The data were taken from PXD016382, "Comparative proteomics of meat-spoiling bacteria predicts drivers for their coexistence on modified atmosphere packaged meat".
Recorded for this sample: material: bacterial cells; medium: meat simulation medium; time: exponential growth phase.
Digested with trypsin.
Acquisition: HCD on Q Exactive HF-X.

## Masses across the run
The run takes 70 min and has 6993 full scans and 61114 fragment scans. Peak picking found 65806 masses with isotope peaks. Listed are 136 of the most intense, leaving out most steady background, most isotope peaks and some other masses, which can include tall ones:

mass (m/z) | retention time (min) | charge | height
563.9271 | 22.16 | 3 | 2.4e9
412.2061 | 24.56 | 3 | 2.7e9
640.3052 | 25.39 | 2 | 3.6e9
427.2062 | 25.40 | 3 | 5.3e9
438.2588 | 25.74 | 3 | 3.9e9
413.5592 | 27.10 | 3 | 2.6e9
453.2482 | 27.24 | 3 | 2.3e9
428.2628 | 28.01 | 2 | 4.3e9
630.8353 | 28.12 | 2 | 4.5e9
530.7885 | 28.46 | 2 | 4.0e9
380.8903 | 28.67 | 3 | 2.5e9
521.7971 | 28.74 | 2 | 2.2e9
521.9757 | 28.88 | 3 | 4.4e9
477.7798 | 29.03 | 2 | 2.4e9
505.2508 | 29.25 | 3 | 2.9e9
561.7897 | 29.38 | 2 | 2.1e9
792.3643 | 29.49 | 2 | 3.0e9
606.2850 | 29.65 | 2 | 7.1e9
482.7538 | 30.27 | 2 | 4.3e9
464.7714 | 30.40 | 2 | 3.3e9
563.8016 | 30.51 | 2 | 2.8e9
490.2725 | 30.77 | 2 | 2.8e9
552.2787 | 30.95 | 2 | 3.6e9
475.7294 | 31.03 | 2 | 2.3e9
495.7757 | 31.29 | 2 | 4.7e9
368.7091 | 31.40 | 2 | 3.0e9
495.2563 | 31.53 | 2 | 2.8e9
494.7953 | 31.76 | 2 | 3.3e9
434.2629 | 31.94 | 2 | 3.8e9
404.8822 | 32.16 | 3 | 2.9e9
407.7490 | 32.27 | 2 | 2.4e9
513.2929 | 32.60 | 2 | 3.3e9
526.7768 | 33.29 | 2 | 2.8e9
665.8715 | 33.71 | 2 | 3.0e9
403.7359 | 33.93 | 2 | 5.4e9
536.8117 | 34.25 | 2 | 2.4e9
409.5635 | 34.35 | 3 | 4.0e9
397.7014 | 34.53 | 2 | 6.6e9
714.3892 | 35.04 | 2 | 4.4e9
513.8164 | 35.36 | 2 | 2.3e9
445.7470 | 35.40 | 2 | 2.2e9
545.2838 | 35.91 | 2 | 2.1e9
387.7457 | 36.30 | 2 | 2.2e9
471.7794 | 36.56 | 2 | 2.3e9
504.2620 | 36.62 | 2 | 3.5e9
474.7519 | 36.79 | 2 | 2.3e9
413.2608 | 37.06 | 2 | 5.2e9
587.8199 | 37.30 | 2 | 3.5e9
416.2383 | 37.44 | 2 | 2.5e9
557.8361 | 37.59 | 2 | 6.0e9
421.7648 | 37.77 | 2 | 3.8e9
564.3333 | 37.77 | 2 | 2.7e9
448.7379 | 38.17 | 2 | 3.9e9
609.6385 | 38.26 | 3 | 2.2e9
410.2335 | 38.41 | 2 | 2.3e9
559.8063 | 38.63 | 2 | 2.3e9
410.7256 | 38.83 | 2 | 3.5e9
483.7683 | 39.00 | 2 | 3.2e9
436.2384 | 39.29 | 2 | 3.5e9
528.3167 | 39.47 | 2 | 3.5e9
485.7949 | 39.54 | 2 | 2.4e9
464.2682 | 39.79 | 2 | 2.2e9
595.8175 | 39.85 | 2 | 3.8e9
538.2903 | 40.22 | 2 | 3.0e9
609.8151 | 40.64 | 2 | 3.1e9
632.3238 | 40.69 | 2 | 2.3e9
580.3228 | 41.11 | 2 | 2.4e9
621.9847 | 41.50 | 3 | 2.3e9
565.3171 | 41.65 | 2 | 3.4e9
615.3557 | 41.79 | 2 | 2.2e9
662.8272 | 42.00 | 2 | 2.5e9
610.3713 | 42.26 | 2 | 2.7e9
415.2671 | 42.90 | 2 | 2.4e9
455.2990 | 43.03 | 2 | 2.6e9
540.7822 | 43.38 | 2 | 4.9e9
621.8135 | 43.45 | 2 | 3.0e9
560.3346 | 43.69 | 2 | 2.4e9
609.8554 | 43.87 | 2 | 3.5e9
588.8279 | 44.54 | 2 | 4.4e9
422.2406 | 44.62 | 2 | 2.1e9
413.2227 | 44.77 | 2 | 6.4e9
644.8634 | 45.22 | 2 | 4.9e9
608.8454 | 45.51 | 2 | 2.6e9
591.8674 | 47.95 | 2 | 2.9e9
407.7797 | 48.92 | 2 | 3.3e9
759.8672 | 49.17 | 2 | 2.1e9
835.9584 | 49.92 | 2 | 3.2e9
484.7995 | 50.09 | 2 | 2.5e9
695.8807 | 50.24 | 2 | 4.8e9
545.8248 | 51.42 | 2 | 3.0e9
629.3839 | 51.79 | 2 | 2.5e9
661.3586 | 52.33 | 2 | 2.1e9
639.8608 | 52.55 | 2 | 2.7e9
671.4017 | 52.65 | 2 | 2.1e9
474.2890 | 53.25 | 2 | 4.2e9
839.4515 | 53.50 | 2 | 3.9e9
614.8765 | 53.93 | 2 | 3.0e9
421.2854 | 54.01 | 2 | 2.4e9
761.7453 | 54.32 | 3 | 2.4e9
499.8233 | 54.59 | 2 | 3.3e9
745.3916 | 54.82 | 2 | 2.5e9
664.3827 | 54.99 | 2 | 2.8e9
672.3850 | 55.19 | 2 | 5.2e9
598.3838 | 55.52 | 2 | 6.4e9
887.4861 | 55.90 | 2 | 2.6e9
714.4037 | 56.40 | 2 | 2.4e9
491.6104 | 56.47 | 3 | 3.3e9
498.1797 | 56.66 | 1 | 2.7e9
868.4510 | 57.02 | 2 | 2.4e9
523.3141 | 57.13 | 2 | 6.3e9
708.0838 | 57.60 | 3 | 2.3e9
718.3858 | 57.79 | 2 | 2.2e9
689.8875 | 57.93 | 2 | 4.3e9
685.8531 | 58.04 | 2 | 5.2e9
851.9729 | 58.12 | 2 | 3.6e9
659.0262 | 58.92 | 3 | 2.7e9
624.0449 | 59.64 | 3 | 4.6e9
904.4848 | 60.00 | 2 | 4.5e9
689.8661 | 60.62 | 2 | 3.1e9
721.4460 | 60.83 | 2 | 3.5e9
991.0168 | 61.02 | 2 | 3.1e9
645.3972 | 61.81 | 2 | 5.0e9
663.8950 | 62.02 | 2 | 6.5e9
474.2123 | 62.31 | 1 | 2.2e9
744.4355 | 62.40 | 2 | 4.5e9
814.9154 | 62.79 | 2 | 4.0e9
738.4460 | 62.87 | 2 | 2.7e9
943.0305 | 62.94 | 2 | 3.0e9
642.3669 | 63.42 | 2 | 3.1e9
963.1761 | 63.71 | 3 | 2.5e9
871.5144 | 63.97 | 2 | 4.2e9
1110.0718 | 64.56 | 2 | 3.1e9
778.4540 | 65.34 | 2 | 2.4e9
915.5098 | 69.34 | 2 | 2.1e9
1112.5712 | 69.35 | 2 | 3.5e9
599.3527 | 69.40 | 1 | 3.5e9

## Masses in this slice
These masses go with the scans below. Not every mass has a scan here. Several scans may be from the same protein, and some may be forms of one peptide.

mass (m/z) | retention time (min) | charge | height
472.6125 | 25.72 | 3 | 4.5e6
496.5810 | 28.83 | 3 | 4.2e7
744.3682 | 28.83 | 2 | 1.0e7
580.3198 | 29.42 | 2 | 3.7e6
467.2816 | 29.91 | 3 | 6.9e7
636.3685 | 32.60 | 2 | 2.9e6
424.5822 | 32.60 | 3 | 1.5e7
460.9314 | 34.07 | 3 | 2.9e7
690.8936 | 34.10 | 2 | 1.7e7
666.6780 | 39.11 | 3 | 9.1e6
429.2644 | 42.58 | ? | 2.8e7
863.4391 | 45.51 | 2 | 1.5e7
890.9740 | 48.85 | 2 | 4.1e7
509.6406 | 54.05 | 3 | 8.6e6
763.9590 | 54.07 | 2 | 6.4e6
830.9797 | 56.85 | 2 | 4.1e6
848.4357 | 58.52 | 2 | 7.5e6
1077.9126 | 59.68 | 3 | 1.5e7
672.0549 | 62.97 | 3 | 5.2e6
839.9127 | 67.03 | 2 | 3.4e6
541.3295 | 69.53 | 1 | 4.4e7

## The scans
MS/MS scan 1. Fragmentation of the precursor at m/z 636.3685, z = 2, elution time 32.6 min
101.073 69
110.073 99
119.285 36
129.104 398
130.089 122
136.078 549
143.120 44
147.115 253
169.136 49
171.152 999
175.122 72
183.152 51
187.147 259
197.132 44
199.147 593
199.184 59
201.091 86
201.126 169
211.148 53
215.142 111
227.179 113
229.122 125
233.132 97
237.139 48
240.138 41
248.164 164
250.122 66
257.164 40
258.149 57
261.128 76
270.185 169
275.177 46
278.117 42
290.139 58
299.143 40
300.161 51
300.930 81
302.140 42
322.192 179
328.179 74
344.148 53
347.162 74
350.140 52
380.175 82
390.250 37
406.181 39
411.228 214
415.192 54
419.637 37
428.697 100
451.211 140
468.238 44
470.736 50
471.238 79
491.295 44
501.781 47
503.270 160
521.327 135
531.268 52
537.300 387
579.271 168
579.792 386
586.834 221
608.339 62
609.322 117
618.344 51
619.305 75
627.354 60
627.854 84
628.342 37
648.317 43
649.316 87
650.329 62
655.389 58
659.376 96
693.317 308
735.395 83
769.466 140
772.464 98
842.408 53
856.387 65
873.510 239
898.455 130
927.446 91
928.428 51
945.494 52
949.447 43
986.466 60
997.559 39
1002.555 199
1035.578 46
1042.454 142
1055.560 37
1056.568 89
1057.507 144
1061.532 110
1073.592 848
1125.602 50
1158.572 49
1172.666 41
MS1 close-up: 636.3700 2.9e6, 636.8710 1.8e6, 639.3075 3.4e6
Likeliest peptide: VVAETLRPMQK
ID confidence: almost certain, 99%
Labelled peaks:
y1: 147.115
y2: 275.177
y4: 503.270
y5: 659.376
y6: 772.464
y7: 873.510
y8: 1002.555
y8 2+: 501.781
y9: 1073.592
y9 2+: 537.300
y10: 1172.666
y10 2+: 586.834
b2: 199.147
b3: 270.185
b7: 769.466
b9: 997.559
y1-H2O: 129.104
y1-NH3: 130.089
y2-H2O: 257.164
y2-NH3: 258.149
y9-NH3: 1056.568
a2: 171.152
parent-NH3 2+: 627.854
int(TL-CO): 187.147
int(TL-H2O): 197.132
int(AE): 201.091
int(TL): 215.142
int(VAE): 300.161
int(AET): 302.140
imm Q: 101.073

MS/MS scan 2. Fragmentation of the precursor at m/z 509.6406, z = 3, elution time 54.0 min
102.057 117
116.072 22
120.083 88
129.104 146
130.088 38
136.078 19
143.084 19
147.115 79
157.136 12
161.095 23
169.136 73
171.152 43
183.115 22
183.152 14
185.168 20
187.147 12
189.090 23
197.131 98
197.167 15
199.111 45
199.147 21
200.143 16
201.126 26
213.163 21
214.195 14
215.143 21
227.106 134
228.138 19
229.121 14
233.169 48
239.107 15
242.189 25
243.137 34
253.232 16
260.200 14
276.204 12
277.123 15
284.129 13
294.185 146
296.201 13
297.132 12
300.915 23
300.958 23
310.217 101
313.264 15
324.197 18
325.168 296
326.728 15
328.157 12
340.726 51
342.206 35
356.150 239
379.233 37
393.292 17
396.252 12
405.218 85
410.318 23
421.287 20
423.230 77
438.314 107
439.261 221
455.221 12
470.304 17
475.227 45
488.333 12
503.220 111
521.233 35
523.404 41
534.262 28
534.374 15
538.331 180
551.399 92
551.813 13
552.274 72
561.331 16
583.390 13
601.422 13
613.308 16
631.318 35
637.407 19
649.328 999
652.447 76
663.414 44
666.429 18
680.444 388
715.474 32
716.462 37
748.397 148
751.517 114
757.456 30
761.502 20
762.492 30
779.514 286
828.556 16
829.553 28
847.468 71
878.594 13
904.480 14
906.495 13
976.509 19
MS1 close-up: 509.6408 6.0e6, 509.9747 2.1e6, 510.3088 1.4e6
Likeliest peptide: KIPVLEVVPEEFK
ID confidence: almost certain, 99%
Labelled peaks:
y1: 147.115
y2: 294.185
y3: 423.230
y4: 552.274
y5: 649.328
y5 2+: 325.168
y6: 748.397
y7: 847.468
y8: 976.509
b2: 242.189
b4: 438.314
b5: 551.399
b5 2+: 276.204
b6: 680.444
b6 2+: 340.726
b7: 779.514
y1-H2O: 129.104
y1-NH3: 130.088
y3-H2O: 405.218
y4-H2O: 534.262
y5-H2O: 631.318
b4-NH3: 421.287
b5-NH3: 534.374
b6-NH3: 663.414
b7-H2O: 761.502
b7-NH3: 762.492
a2: 214.195
a4: 410.318
a5: 523.404
a6: 652.447
a7: 751.517
int(PV-CO): 169.136
int(VV-CO): 171.152
int(VL-CO): 185.168
int(PV): 197.131
int(PE-CO): 199.111
int(VV): 199.147
int(EV-CO): 201.126
int(VL): 213.163
int(LE-CO): 215.143
int(PE): 227.106
int(EV): 229.121
int(LE): 243.137
int(EF): 277.123
int(VVP): 296.201
int(IPV): 310.217
int(VLE-H2O): 324.197
int(VLE): 342.206
int(PEE): 356.150
int(PVLE): 439.261
int(VPEE): 455.221
int(PEEF): 503.220
int(PVLEV): 538.331
imm E: 102.057
imm F: 120.083

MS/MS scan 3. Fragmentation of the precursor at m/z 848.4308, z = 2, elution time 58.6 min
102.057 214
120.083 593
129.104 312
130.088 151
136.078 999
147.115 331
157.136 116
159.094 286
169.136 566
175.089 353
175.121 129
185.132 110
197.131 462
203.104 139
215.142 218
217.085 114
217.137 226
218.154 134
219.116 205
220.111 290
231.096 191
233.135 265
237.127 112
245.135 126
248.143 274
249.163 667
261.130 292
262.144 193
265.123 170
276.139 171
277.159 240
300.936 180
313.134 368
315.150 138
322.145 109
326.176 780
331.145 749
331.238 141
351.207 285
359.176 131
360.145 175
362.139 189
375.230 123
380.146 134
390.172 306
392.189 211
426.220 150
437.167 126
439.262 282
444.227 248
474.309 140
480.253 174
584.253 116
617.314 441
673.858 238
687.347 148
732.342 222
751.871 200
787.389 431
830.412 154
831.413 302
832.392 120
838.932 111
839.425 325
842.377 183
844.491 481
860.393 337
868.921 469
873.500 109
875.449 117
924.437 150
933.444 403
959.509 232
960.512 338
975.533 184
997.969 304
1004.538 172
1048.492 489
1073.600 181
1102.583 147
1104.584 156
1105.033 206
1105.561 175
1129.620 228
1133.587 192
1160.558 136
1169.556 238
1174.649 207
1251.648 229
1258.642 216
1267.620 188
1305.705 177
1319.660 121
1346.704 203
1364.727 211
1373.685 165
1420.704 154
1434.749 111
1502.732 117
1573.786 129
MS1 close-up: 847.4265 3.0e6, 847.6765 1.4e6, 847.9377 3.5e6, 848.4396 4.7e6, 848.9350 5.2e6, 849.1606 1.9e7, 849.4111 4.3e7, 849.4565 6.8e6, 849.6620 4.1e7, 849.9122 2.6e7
Likeliest peptide: QFTWEMTHFLLDK
ID confidence: highly likely, 85%
Labelled peaks:
y1: 147.115
y2: 262.144
y3: 375.230
y7: 873.500
y8: 1004.538
y9: 1133.587
y10: 1319.660
y11: 1420.704
b2: 276.139
y1-H2O: 129.104
y1-NH3: 130.088
b3-H2O: 359.176
a2: 248.143
parent-H2O 2+: 839.425
imm E: 102.057
imm F: 120.083
imm W: 159.094
Likely also present: M(+15.99)LEMTIEELDLSVR/2 at m/z 847.93, with y1 175.121, b2 261.130, b3 390.172, y4 474.309, y8 960.512, y9 1073.600, y10 1174.649

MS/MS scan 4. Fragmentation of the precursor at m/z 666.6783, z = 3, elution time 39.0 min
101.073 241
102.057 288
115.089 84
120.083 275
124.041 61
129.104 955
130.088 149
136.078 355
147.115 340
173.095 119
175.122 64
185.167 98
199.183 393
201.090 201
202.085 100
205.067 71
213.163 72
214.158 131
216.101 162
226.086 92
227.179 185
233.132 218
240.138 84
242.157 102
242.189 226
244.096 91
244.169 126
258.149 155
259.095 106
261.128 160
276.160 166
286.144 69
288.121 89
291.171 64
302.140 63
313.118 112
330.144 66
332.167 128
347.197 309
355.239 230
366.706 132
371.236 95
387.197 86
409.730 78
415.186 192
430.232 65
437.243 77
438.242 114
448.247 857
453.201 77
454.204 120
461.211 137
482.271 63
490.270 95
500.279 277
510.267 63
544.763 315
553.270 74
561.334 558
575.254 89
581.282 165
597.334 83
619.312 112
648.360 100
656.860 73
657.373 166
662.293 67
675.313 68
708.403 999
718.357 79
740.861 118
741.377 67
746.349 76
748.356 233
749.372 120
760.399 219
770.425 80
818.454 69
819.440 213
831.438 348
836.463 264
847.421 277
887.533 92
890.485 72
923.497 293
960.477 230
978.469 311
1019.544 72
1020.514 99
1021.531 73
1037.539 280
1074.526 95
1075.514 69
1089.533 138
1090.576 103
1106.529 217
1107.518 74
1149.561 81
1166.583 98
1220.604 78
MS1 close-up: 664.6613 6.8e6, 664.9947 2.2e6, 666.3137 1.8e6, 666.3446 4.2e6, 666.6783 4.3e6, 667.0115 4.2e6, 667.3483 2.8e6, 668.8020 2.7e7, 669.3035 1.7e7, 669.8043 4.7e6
Likeliest peptide: IKEEPYAENSQFITAEK selected as M+1
ID confidence: almost certain, 99%
Labelled peaks:
y1: 147.115
y2: 276.160
y3: 347.197
y4: 448.247
y5: 561.334
y6: 708.403
y7: 836.463
y8: 923.497
y9: 1037.539
y10: 1166.583
y11 2+: 619.312
y13 2+: 749.372
b2: 242.189
b3: 371.236
b4: 500.279
b5: 597.334
b6: 760.399
b7: 831.438
b8: 960.477
b9: 1074.526
b10 2+: 581.282
y1-H2O: 129.104
y1-NH3: 130.088
y2-H2O: 258.149
y4-H2O: 430.232
y7-H2O: 818.454
y7-NH3: 819.440
y7-H2O 2+: 409.730
y9-NH3: 1020.514
y9-H2O 2+: 510.267
y10-NH3: 1149.561
y11-NH3: 1220.604
y13-NH3 2+: 740.861
b4-H2O: 482.271
int(TA): 173.095
int(AE): 201.090
int(NS): 202.085
int(SQ): 216.101
int(EN-H2O): 226.086
int(PY-CO): 233.132
int(EN): 244.096
int(EE): 259.095
int(PY): 261.128
int(TAE): 302.140
int(NSQ): 330.144
int(PYA): 332.167
int(EPYA): 461.211
int(QFIT): 490.270
int(PYAEN): 575.254
imm Q: 101.073
imm E: 102.057
imm F: 120.083
imm Y: 136.078

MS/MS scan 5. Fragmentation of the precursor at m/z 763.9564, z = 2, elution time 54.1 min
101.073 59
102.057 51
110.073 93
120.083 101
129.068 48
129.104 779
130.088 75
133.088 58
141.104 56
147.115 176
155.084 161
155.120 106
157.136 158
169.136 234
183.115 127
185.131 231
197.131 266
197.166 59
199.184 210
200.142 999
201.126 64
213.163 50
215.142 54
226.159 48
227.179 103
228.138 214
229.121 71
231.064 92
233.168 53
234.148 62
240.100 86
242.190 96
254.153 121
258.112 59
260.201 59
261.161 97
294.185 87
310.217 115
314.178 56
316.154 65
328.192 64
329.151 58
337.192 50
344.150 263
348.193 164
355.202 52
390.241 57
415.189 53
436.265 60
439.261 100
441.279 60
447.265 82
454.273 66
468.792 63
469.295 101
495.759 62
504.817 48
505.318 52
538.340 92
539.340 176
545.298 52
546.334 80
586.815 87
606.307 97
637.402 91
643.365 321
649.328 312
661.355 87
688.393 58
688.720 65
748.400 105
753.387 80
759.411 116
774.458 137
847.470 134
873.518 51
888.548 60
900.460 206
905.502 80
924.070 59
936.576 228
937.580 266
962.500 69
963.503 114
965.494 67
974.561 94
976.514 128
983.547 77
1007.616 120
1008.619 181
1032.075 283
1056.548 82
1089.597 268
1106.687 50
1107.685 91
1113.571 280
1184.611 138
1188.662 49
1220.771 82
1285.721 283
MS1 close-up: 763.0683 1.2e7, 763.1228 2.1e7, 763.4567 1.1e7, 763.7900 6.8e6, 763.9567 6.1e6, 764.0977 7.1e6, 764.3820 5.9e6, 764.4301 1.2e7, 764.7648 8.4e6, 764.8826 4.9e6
Same neutral mass as scan 2, at another charge and at about the same time. Shared peaks include that scan's b2, y1, y2, y5, y6, y7 and y8.
Likeliest peptide: KIPVLEVVPEEFK
ID confidence: almost certain, 99%
Labelled peaks:
y1: 147.115
y2: 294.185
y5: 649.328
y6: 748.400
y7: 847.470
y8: 976.514
y9: 1089.597
y9 2+: 545.298
y10: 1188.662
y11: 1285.721
y11 2+: 643.365
b2: 242.190
y1-H2O: 129.104
y1-NH3: 130.088
imm E: 102.057
imm F: 120.083
Likely also present: DDLAGGVFFSEGVSK/2 at m/z 764.38, with b2 231.064, y2 234.148, b3 344.150, y4 390.241, b4 415.189, y7 753.387, y8 900.460, y10 1056.548, y11 1113.571, y12 1184.611

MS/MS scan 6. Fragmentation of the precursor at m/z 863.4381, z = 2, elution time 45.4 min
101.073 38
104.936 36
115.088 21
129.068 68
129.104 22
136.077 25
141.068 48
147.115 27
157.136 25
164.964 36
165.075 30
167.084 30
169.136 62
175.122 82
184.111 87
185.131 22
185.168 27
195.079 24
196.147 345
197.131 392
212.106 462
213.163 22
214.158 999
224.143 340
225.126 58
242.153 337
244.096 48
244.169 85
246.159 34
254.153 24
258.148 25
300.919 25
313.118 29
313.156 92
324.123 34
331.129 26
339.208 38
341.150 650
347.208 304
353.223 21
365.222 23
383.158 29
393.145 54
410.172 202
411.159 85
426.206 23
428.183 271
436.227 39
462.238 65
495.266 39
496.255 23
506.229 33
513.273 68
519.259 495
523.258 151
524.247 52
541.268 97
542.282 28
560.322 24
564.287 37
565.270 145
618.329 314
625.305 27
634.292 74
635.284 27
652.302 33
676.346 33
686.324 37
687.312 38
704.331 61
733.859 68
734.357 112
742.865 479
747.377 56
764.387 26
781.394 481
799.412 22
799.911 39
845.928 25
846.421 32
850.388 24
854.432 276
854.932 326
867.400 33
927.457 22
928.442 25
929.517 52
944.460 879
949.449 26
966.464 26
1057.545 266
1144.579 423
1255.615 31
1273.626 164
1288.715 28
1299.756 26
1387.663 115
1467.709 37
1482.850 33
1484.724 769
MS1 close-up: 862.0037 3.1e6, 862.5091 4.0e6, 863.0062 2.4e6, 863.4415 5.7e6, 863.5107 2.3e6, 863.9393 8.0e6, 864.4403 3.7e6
Likeliest peptide: QLPNESIYYVGDTAR
ID confidence: almost certain, 99%
Labelled peaks:
y1: 175.122
y2: 246.159
y3: 347.208
y4: 462.238
y5: 519.259
y6: 618.329
y7: 781.394
y8: 944.460
y9: 1057.545
y10: 1144.579
y11: 1273.626
y12: 1387.663
y13: 1484.724
y13 2+: 742.865
y14 2+: 799.412
b2: 242.153
b3: 339.208
y11-H2O: 1255.615
y13-H2O 2+: 733.859
y13-NH3 2+: 734.357
b2-H2O: 224.143
b2-NH3: 225.126
b4-NH3: 436.227
b5-H2O: 564.287
b5-NH3: 565.270
b6-NH3: 652.302
a1: 101.073
a2: 214.158
parent-H2O 2+: 854.432
parent-NH3 2+: 854.932
int(PN-CO): 184.111
int(PN): 212.106
int(NE): 244.096
int(NES-H2O): 313.118
int(NES): 331.129
int(PNE): 341.150
int(YYV): 426.206
int(PNES): 428.183
int(PNESI): 541.268
int(PNESIY): 704.331
imm Y: 136.077
y14 2+ isotope: 799.911

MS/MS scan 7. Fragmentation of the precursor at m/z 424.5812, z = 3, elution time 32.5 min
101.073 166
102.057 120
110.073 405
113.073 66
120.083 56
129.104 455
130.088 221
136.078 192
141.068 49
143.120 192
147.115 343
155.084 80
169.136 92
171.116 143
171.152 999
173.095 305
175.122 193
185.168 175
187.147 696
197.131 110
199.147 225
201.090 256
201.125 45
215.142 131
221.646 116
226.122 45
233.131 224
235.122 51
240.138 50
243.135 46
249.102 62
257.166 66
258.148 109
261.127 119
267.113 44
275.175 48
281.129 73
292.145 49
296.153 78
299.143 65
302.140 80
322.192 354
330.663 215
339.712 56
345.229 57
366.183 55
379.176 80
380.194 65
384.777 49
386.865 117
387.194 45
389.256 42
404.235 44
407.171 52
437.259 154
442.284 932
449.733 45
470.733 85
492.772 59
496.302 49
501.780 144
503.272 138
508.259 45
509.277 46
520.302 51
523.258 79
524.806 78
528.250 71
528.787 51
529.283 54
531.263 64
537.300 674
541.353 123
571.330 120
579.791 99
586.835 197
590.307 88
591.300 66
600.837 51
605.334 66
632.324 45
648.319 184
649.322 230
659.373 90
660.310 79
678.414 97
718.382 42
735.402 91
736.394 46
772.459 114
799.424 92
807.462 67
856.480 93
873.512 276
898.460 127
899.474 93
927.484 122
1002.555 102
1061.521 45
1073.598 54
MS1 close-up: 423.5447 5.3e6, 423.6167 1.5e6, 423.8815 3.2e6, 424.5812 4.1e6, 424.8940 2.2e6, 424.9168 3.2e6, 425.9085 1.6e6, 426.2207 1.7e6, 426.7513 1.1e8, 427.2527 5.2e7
The same neutral mass as scan 1, at another charge and at about the same time. The peaks in common include that scan's y5, y6, y7, y8, y8 2+, y9, y9 2+ and y10 2+.
Likeliest peptide: VVAETLRPMQK
ID confidence: almost certain, 99%
Labelled peaks:
y1: 147.115
y2: 275.175
y4: 503.272
y5: 659.373
y6: 772.459
y7: 873.512
y7 2+: 437.259
y8: 1002.555
y8 2+: 501.780
y9: 1073.598
y9 2+: 537.300
y10 2+: 586.835
b2: 199.147
y1-H2O: 129.104
y1-NH3: 130.088
y2-H2O: 257.166
y2-NH3: 258.148
y7-NH3: 856.480
y8-H2O 2+: 492.772
y9-NH3 2+: 528.787
a2: 171.152
int(AET): 302.140
imm Q: 101.073
imm E: 102.057

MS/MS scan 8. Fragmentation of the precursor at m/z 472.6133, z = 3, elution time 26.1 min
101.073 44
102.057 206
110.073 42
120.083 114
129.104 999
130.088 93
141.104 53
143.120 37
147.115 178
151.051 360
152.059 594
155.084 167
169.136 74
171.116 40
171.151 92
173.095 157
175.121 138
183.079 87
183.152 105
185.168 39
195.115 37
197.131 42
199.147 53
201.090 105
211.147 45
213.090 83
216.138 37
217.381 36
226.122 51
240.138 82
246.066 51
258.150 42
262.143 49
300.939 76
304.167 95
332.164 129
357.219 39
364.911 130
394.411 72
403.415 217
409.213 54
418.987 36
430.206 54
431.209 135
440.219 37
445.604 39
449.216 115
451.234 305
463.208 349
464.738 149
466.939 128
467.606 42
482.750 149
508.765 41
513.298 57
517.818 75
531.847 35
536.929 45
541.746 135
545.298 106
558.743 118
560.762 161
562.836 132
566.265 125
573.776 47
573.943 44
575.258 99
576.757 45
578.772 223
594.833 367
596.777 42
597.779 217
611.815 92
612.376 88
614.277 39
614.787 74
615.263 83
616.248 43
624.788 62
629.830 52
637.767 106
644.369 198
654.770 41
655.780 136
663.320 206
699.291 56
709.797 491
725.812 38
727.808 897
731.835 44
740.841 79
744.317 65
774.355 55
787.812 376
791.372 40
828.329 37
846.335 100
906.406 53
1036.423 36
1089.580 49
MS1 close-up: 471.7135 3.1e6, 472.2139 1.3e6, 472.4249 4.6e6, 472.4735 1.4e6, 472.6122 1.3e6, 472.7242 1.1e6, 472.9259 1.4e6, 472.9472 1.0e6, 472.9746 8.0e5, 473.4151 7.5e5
Likeliest peptide: KVVAETLRPM(+15.99)QK
ID confidence: highly likely, 90%
Labelled peaks:
y1: 147.115
y9: 1089.580
y9 2+: 545.298
y10 2+: 594.833
y11 2+: 644.369
y1-H2O: 129.104
y1-NH3: 130.088
y2-NH3: 258.150
y9-CH4SO 2+: 513.298
y10-CH4SO 2+: 562.836
b2-NH3: 211.147
parent-NH3 3+: 466.939
imm Q: 101.073
imm E: 102.057

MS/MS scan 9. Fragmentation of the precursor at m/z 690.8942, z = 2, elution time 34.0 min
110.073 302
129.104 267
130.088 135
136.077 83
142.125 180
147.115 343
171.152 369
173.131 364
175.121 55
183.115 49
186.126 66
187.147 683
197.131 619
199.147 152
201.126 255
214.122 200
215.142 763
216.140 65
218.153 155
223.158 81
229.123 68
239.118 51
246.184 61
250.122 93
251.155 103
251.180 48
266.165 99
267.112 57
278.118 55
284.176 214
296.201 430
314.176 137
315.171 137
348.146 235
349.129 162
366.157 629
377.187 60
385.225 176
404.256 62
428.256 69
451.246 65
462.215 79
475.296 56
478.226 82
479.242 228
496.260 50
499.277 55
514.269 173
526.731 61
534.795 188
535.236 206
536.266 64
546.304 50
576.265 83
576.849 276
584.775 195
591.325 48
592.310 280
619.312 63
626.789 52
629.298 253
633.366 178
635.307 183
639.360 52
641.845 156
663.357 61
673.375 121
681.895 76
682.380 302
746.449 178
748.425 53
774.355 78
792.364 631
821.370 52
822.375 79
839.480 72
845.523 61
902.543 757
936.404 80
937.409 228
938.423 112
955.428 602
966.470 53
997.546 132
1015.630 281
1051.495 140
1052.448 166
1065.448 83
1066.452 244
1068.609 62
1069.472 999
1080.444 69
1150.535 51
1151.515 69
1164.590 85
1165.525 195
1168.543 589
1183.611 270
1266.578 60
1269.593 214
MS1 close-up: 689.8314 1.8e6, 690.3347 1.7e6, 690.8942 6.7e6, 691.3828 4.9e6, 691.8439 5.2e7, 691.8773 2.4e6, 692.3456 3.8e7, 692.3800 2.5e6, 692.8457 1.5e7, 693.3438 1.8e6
Likeliest peptide: NNHIGVIGTAGTVK
ID confidence: almost certain, 99%
Labelled peaks:
y1: 147.115
y2: 246.184
y4: 404.256
y5: 475.296
y7: 633.366
y8: 746.449
y9: 845.523
y10: 902.543
y11: 1015.630
y12 2+: 576.849
b3: 366.157
b4: 479.242
b5: 536.266
b7: 748.425
y1-H2O: 129.104
y1-NH3: 130.088
b3-H2O: 348.146
b3-NH3: 349.129
b4-NH3: 462.215
a4: 451.246
parent-H2O 2+: 681.895
parent-NH3 2+: 682.380
imm H: 110.073
Likely also present: ITVNYYDETHK/2 at m/z 691.84, with b2 215.142, y2 284.176, y3 385.225, b4 428.256, y4 514.269, b5 591.325, y5 629.298, y6 792.364, y7 955.428, y8 1069.472, y9 1168.543, y10 1269.593

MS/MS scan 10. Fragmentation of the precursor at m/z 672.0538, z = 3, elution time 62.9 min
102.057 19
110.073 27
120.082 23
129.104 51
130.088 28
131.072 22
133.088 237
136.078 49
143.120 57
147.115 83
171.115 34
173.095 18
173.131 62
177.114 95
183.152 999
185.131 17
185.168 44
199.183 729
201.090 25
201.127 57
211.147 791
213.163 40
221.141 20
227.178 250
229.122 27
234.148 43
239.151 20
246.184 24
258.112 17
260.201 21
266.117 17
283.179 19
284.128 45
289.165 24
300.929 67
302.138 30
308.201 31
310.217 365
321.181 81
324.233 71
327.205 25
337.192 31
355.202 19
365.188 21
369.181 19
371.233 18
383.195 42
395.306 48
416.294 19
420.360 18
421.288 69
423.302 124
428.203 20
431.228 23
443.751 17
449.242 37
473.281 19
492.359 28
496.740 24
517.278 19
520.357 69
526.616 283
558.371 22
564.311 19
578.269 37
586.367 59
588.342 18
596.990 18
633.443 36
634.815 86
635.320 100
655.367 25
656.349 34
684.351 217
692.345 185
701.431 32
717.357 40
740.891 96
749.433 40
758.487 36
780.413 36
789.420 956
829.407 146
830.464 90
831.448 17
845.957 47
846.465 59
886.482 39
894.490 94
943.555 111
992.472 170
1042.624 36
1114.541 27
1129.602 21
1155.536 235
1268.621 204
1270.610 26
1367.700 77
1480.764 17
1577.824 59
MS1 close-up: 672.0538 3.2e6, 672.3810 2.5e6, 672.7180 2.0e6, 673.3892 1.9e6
Likeliest peptide: LLPLPLVIYYHGWQSSK
ID confidence: almost certain, 99%
Labelled peaks:
y1: 147.115
y2: 234.148
y3: 321.181
y4: 449.242
y5: 635.320
y6: 692.345
y7: 829.407
y8: 992.472
y8 2+: 496.740
y9: 1155.536
y9 2+: 578.269
y10: 1268.621
y10 2+: 634.815
y11: 1367.700
y11 2+: 684.351
y12 2+: 740.891
y13: 1577.824
y13 2+: 789.420
y14 2+: 845.957
y14 3+: 564.311
y15 2+: 894.490
b2: 227.178
b3: 324.233
y1-H2O: 129.104
y1-NH3: 130.088
y4-H2O: 431.228
y13-H2O 2+: 780.413
a2: 199.183
int(LP-CO): 183.152
int(LV-CO): 185.168
int(LP): 211.147
int(LV): 213.163
int(PLP): 308.201
int(PLV): 310.217
int(LPLP): 421.288
int(LPLV): 423.302
int(PLPLV): 520.357
int(PLVIY): 586.367
int(PLPLVI): 633.443
int(PLVIYY): 749.433
imm H: 110.073
imm Y: 136.078
y14 2+ isotope: 846.465

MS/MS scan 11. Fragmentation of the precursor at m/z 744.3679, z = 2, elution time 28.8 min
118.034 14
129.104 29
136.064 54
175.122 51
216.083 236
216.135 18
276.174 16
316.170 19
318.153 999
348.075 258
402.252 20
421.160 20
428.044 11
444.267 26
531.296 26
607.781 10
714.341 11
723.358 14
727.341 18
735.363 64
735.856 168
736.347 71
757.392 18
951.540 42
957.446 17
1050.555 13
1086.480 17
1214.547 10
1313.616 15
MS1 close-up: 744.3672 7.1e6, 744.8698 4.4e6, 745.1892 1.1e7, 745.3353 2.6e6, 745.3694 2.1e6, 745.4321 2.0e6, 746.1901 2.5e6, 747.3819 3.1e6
Likeliest peptide: C(+57.02)PYGPRPEEQVR
ID confidence: almost certain, 99%
Labelled peaks:
y1: 175.122
y3: 402.252
y4: 531.296
y6: 757.392
b3: 421.160
b8: 957.446
b9: 1086.480
b10: 1214.547
b10 2+: 607.781
b11: 1313.616
y9-NH3: 1050.555
parent-H2O 2+: 735.363
parent-NH3 2+: 735.856

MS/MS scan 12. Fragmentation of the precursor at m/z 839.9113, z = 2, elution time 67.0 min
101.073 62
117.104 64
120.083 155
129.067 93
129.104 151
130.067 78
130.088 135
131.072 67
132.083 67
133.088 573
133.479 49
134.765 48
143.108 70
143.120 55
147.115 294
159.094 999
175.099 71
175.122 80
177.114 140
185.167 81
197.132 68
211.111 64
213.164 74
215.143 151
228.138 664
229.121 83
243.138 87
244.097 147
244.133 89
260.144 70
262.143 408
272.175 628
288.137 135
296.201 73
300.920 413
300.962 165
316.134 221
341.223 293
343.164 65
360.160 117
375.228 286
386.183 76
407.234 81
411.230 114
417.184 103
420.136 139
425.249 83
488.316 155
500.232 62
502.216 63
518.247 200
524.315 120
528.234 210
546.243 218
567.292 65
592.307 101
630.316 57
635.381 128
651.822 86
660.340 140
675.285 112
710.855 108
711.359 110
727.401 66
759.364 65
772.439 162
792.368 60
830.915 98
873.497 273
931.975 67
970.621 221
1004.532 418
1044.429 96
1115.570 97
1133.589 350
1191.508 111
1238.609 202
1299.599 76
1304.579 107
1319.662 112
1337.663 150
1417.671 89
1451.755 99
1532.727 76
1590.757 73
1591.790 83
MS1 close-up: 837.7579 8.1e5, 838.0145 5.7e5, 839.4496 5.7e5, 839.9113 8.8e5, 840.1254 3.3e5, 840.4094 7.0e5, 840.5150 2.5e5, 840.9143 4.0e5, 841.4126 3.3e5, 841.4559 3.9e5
Compared with scan 3, the neutral mass is about 17.04 Da lighter. Recurring here: that scan's y1, y2, y3, y7, y8, y9 and y10.
Likeliest peptide: (-17.03)-QFTWEMTHFLLDK
ID confidence: almost certain, 99%
Labelled peaks:
y1: 147.115
y2: 262.143
y3: 375.228
y4: 488.316
y5: 635.381
y6: 772.439
y7: 873.497
y8: 1004.532
y9: 1133.589
y9 2+: 567.292
y10: 1319.662
y10 2+: 660.340
y11 2+: 710.855
b3: 360.160
b4: 546.243
b5: 675.285
b8: 1044.429
b9: 1191.508
b10: 1304.579
b11: 1417.671
b12: 1532.727
y1-H2O: 129.104
y1-NH3: 130.088
y2-H2O: 244.133
y9-H2O: 1115.570
y10-NH3 2+: 651.822
b4-H2O: 528.234
a4: 518.247
parent-H2O 2+: 830.915
int(THF): 386.183
int(TWE): 417.184
imm Q: 101.073
imm F: 120.083
imm W: 159.094
y11 2+ isotope: 711.359

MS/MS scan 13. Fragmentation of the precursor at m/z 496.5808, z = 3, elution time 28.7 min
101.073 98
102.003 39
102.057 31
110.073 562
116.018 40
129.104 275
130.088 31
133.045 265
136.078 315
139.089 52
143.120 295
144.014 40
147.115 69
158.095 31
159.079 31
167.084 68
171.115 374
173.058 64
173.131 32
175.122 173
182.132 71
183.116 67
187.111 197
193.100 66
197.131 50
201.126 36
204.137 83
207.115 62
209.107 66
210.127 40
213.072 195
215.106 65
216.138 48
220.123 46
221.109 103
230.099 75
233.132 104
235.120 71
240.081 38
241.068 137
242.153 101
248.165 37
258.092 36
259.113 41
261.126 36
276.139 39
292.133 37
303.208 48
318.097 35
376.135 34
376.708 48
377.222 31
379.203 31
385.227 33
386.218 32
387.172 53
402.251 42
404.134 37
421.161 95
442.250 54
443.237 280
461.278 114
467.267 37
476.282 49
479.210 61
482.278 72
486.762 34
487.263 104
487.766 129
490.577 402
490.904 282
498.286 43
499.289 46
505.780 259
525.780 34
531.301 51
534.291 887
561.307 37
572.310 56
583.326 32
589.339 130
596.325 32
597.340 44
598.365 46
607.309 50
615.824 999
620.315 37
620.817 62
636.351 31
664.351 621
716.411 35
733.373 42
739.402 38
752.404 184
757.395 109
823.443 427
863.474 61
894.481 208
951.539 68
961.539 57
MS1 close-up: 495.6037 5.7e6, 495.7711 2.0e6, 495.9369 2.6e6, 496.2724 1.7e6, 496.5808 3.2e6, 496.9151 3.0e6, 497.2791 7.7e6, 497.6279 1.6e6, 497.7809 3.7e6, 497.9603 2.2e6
The same neutral mass as scan 11, at another charge and at about the same time. The peaks in common include that scan's b3, y1, y3, y4 and y6.
Likeliest peptide: C(+57.02)PYGPRPEEQVR
ID confidence: almost certain, 99%
Labelled peaks:
y1: 175.122
y3: 402.251
y4: 531.301
y6: 757.395
y6 2+: 379.203
y8 2+: 505.780
y9 2+: 534.291
y10 2+: 615.824
y11 2+: 664.351
y11 3+: 443.237
b2: 258.092
b3: 421.161
y1-NH3: 158.095
y3-NH3: 385.227
y9-NH3 2+: 525.780
y10-NH3 2+: 607.309
b2-H2O: 240.081
a1: 133.045
a2: 230.099
parent-H2O 3+: 490.577
parent-NH3 3+: 490.904
int(PY-CO): 233.132
int(PY): 261.126
imm Q: 101.073
imm E: 102.057
imm Y: 136.078
Likely also present: VAAYQSAVGK/2 at m/z 497.28, with y1 147.115, b2 171.115, y2 204.137, b3 242.153, y3 303.208, y5 461.278, y6 589.339, b6 620.315, y7 752.404, y8 823.443, y9 894.481

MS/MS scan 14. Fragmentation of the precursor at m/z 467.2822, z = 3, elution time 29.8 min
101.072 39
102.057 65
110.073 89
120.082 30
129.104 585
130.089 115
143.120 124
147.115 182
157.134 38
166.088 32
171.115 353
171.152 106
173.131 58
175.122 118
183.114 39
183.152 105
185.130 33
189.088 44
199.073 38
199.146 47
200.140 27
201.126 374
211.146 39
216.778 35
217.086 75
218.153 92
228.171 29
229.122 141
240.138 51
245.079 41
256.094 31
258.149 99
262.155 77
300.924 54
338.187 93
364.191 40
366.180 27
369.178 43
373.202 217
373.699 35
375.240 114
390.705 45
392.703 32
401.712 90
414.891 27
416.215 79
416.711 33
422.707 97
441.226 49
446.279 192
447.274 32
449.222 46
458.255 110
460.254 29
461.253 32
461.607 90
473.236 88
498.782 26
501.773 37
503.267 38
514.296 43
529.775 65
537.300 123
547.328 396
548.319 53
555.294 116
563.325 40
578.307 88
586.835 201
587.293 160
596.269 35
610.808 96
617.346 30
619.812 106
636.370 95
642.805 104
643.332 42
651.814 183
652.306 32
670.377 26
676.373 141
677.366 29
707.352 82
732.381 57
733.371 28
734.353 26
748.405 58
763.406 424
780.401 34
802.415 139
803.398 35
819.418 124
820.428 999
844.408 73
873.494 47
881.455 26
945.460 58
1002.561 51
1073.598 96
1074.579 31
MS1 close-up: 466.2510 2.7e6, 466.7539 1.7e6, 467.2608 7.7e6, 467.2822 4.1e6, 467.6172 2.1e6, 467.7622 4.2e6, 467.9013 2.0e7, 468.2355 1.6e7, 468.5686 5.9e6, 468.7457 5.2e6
Compared with scan 8, this peptide measures about 15.99 Da lighter. Shared peaks include that scan's y1. Moved by the same mass, divided by the ion's charge: scan 8's y9 to 1073.598, y9 2+ to 537.300, y10 2+ to 586.835, y11 2+ to 636.370.
Likeliest peptide: KVVAETLRPMQK
ID confidence: highly likely, 90%
Labelled peaks:
y1: 147.115
y4: 503.267
y7: 873.494
y8: 1002.561
y8 2+: 501.773
y9: 1073.598
y9 2+: 537.300
y10 2+: 586.835
y11 2+: 636.370
b2: 228.171
b10 2+: 563.325
y1-H2O: 129.104
y1-NH3: 130.089
y2-NH3: 258.149
y10-NH3 2+: 578.307
b2-NH3: 211.146
parent-NH3 3+: 461.607
imm Q: 101.072
imm E: 102.057
Likely also present: IGSETALSR/2 at m/z 467.26, with b2 171.115, y1 175.122, y2 262.155, y3 375.240, y4 446.279, y5 547.328, y6 676.373, y7 763.406, y8 820.428

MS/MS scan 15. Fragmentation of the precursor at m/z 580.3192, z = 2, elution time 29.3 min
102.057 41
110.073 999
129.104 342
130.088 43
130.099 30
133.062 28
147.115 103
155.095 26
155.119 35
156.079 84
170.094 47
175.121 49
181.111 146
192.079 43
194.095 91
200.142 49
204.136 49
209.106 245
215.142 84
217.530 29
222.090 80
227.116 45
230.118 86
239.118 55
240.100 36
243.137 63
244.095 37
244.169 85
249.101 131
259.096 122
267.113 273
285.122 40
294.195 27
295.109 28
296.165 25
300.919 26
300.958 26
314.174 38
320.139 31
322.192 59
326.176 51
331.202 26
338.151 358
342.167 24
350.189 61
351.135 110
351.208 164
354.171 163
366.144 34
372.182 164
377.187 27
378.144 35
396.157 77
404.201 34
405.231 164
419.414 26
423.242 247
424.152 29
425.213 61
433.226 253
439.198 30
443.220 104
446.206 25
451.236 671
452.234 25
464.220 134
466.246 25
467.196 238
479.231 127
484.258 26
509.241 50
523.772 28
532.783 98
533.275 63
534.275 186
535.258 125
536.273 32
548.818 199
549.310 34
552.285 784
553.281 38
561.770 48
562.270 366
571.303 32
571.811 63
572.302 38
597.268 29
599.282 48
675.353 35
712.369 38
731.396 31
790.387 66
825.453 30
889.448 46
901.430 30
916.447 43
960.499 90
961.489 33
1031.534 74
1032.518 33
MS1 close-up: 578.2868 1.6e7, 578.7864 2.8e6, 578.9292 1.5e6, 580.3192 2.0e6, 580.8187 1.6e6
Likeliest peptide: KAAVDSLAC(+57.02)PK
ID confidence: highly likely, 90%
Labelled peaks:
y1: 147.115
y2: 244.169
y3: 404.201
y6: 675.353
y7: 790.387
y8: 889.448
y9: 960.499
y10: 1031.534
b2: 200.142
b5 2+: 243.137
b6: 572.302
b9: 916.447
y1-H2O: 129.104
y1-NH3: 130.088
parent-H2O 2+: 571.303
parent-NH3 2+: 571.811

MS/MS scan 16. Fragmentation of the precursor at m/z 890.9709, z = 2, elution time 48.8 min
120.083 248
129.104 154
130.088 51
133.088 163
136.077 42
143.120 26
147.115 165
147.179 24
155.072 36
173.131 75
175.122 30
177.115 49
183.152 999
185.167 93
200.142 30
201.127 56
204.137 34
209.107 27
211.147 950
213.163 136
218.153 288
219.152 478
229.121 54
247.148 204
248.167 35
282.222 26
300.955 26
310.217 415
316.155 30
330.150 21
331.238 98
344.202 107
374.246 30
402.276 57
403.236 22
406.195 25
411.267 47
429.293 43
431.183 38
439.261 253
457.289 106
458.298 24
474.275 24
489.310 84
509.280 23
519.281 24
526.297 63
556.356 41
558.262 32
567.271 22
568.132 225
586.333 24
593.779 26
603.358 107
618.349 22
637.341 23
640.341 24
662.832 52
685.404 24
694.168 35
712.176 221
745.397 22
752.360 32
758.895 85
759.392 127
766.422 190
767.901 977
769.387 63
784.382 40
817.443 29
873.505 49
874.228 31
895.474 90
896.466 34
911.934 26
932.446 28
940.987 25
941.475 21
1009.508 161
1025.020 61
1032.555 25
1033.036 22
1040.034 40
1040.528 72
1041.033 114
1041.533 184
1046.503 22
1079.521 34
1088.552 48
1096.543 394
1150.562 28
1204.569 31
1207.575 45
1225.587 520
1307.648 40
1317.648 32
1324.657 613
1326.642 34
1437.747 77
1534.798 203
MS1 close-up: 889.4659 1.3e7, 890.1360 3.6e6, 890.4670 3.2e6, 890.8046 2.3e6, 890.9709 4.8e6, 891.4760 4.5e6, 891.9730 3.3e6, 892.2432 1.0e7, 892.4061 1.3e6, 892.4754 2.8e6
Likeliest peptide: FVPIVESNEYNSAIAK
ID confidence: almost certain, 99%
Labelled peaks:
y1: 147.115
y2: 218.153
y3: 331.238
y4: 402.276
y5: 489.310
y6: 603.358
y7: 766.422
y9: 1009.508
y10: 1096.543
y11: 1225.587
y12: 1324.657
y12 2+: 662.832
y13: 1437.747
y14: 1534.798
y14 2+: 767.901
y15 2+: 817.443
b2: 247.148
b3: 344.202
b4: 457.289
b5: 556.356
b6: 685.404
y1-H2O: 129.104
y1-NH3: 130.088
y2-H2O: 200.142
y2-NH3: 201.127
y6-NH3: 586.333
y10-NH3: 1079.521
y11-H2O: 1207.575
y14-H2O 2+: 758.895
y14-NH3 2+: 759.392
a2: 219.152
a4: 429.293
int(PI-CO): 183.152
int(IV-CO): 185.167
int(PI): 211.147
int(IV): 213.163
int(VE): 229.121
int(VPI): 310.217
int(VES): 316.155
int(PIVE): 439.261
int(PIVES): 526.297
int(PIVESN): 640.341
imm F: 120.083
imm Y: 136.077

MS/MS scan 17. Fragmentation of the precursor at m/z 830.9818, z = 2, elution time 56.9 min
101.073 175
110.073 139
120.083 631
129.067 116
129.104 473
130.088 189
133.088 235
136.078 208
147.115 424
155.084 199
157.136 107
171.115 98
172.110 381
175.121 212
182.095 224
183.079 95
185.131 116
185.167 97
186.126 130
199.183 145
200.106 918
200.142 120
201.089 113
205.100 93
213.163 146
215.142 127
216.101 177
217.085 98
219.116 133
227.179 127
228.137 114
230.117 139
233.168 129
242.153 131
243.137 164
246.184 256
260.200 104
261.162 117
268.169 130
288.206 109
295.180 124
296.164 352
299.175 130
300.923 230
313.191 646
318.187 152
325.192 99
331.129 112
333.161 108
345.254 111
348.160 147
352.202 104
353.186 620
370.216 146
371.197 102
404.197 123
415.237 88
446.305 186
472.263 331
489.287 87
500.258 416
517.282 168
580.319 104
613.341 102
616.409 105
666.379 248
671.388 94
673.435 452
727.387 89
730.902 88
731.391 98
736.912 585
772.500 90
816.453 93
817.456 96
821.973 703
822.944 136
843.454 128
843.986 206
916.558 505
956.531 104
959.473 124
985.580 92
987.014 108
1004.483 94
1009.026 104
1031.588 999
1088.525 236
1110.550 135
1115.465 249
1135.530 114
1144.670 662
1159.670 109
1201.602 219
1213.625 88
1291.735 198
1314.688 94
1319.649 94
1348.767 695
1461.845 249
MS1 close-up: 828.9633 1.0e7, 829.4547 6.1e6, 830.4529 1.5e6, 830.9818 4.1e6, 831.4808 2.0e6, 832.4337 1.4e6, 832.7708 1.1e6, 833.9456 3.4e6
Likeliest peptide: QAIGFIDSGVGGLTVVK
ID confidence: almost certain, 99%
Labelled peaks:
y1: 147.115
y2: 246.184
y3: 345.254
y4: 446.305
y6: 616.409
y7: 673.435
y8: 772.500
y10: 916.558
y11: 1031.588
y12: 1144.670
y13: 1291.735
y14: 1348.767
y15: 1461.845
b2: 200.106
b3: 313.191
b4: 370.216
b5: 517.282
y1-H2O: 129.104
y1-NH3: 130.088
y14-NH3 2+: 666.379
b2-H2O: 182.095
b2-NH3: 183.079
b3-H2O: 295.180
b3-NH3: 296.164
b4-H2O: 352.202
b4-NH3: 353.186
b5-NH3: 500.258
b6-NH3: 613.341
b7-H2O: 727.387
a1: 101.073
a2: 172.110
a5: 489.287
parent-H2O 2+: 821.973
int(AI-CO): 157.136
int(IG): 171.115
int(AI): 185.131
int(GF): 205.100
int(LT): 215.142
int(GGL): 228.137
int(FI-CO): 233.168
int(AIG): 242.153
int(FI): 261.162
int(IGF): 318.187
imm F: 120.083

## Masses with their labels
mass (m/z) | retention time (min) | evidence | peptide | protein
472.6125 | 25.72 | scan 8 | KVVAETLRPM(+15.99)QK | murI
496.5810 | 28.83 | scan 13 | C(+57.02)PYGPRPEEQVR | murI
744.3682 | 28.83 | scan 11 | C(+57.02)PYGPRPEEQVR | murI
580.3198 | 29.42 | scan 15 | KAAVDSLAC(+57.02)PK | murI
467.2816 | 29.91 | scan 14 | KVVAETLRPMQK | murI
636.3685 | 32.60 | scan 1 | VVAETLRPMQK | murI
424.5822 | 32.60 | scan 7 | VVAETLRPMQK | murI
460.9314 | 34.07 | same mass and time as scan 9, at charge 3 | NNHIGVIGTAGTVK | murI
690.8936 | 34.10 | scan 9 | NNHIGVIGTAGTVK | murI
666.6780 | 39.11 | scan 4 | IKEEPYAENSQFITAEK selected as M+1 | S9 family serine peptidase (A0A2R7ZQP2)
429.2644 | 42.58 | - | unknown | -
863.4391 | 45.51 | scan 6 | QLPNESIYYVGDTAR | murI
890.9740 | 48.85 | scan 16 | FVPIVESNEYNSAIAK | murI
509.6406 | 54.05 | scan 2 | KIPVLEVVPEEFK | S9 family serine peptidase (A0A2R7ZQP2)
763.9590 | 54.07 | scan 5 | KIPVLEVVPEEFK | S9 family serine peptidase (A0A2R7ZQP2)
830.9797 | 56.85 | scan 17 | QAIGFIDSGVGGLTVVK | murI
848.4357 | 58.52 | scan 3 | QFTWEMTHFLLDK | murI
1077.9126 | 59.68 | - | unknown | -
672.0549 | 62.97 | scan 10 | LLPLPLVIYYHGWQSSK | S9 family serine peptidase (A0A2R7ZQP2)
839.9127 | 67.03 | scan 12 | (-17.03)-QFTWEMTHFLLDK | murI
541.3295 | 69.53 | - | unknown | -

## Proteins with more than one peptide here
- Scans 1, 3, 6, 7, 8, 9, 11, 12, 13, 14, 15, 16 and 17: 9 peptides of Glutamate racemase (murI, A0A2R8A1S9). These scans cover residues 4-20, 25-64, 109-122 and 136-174 of its 270 residues.
- Scans 2, 4, 5 and 10: 3 peptides of S9 family serine peptidase (CKN69_03205, A0A2R7ZQP2). These scans cover residues 12-41 and 214-230 of its 253 residues.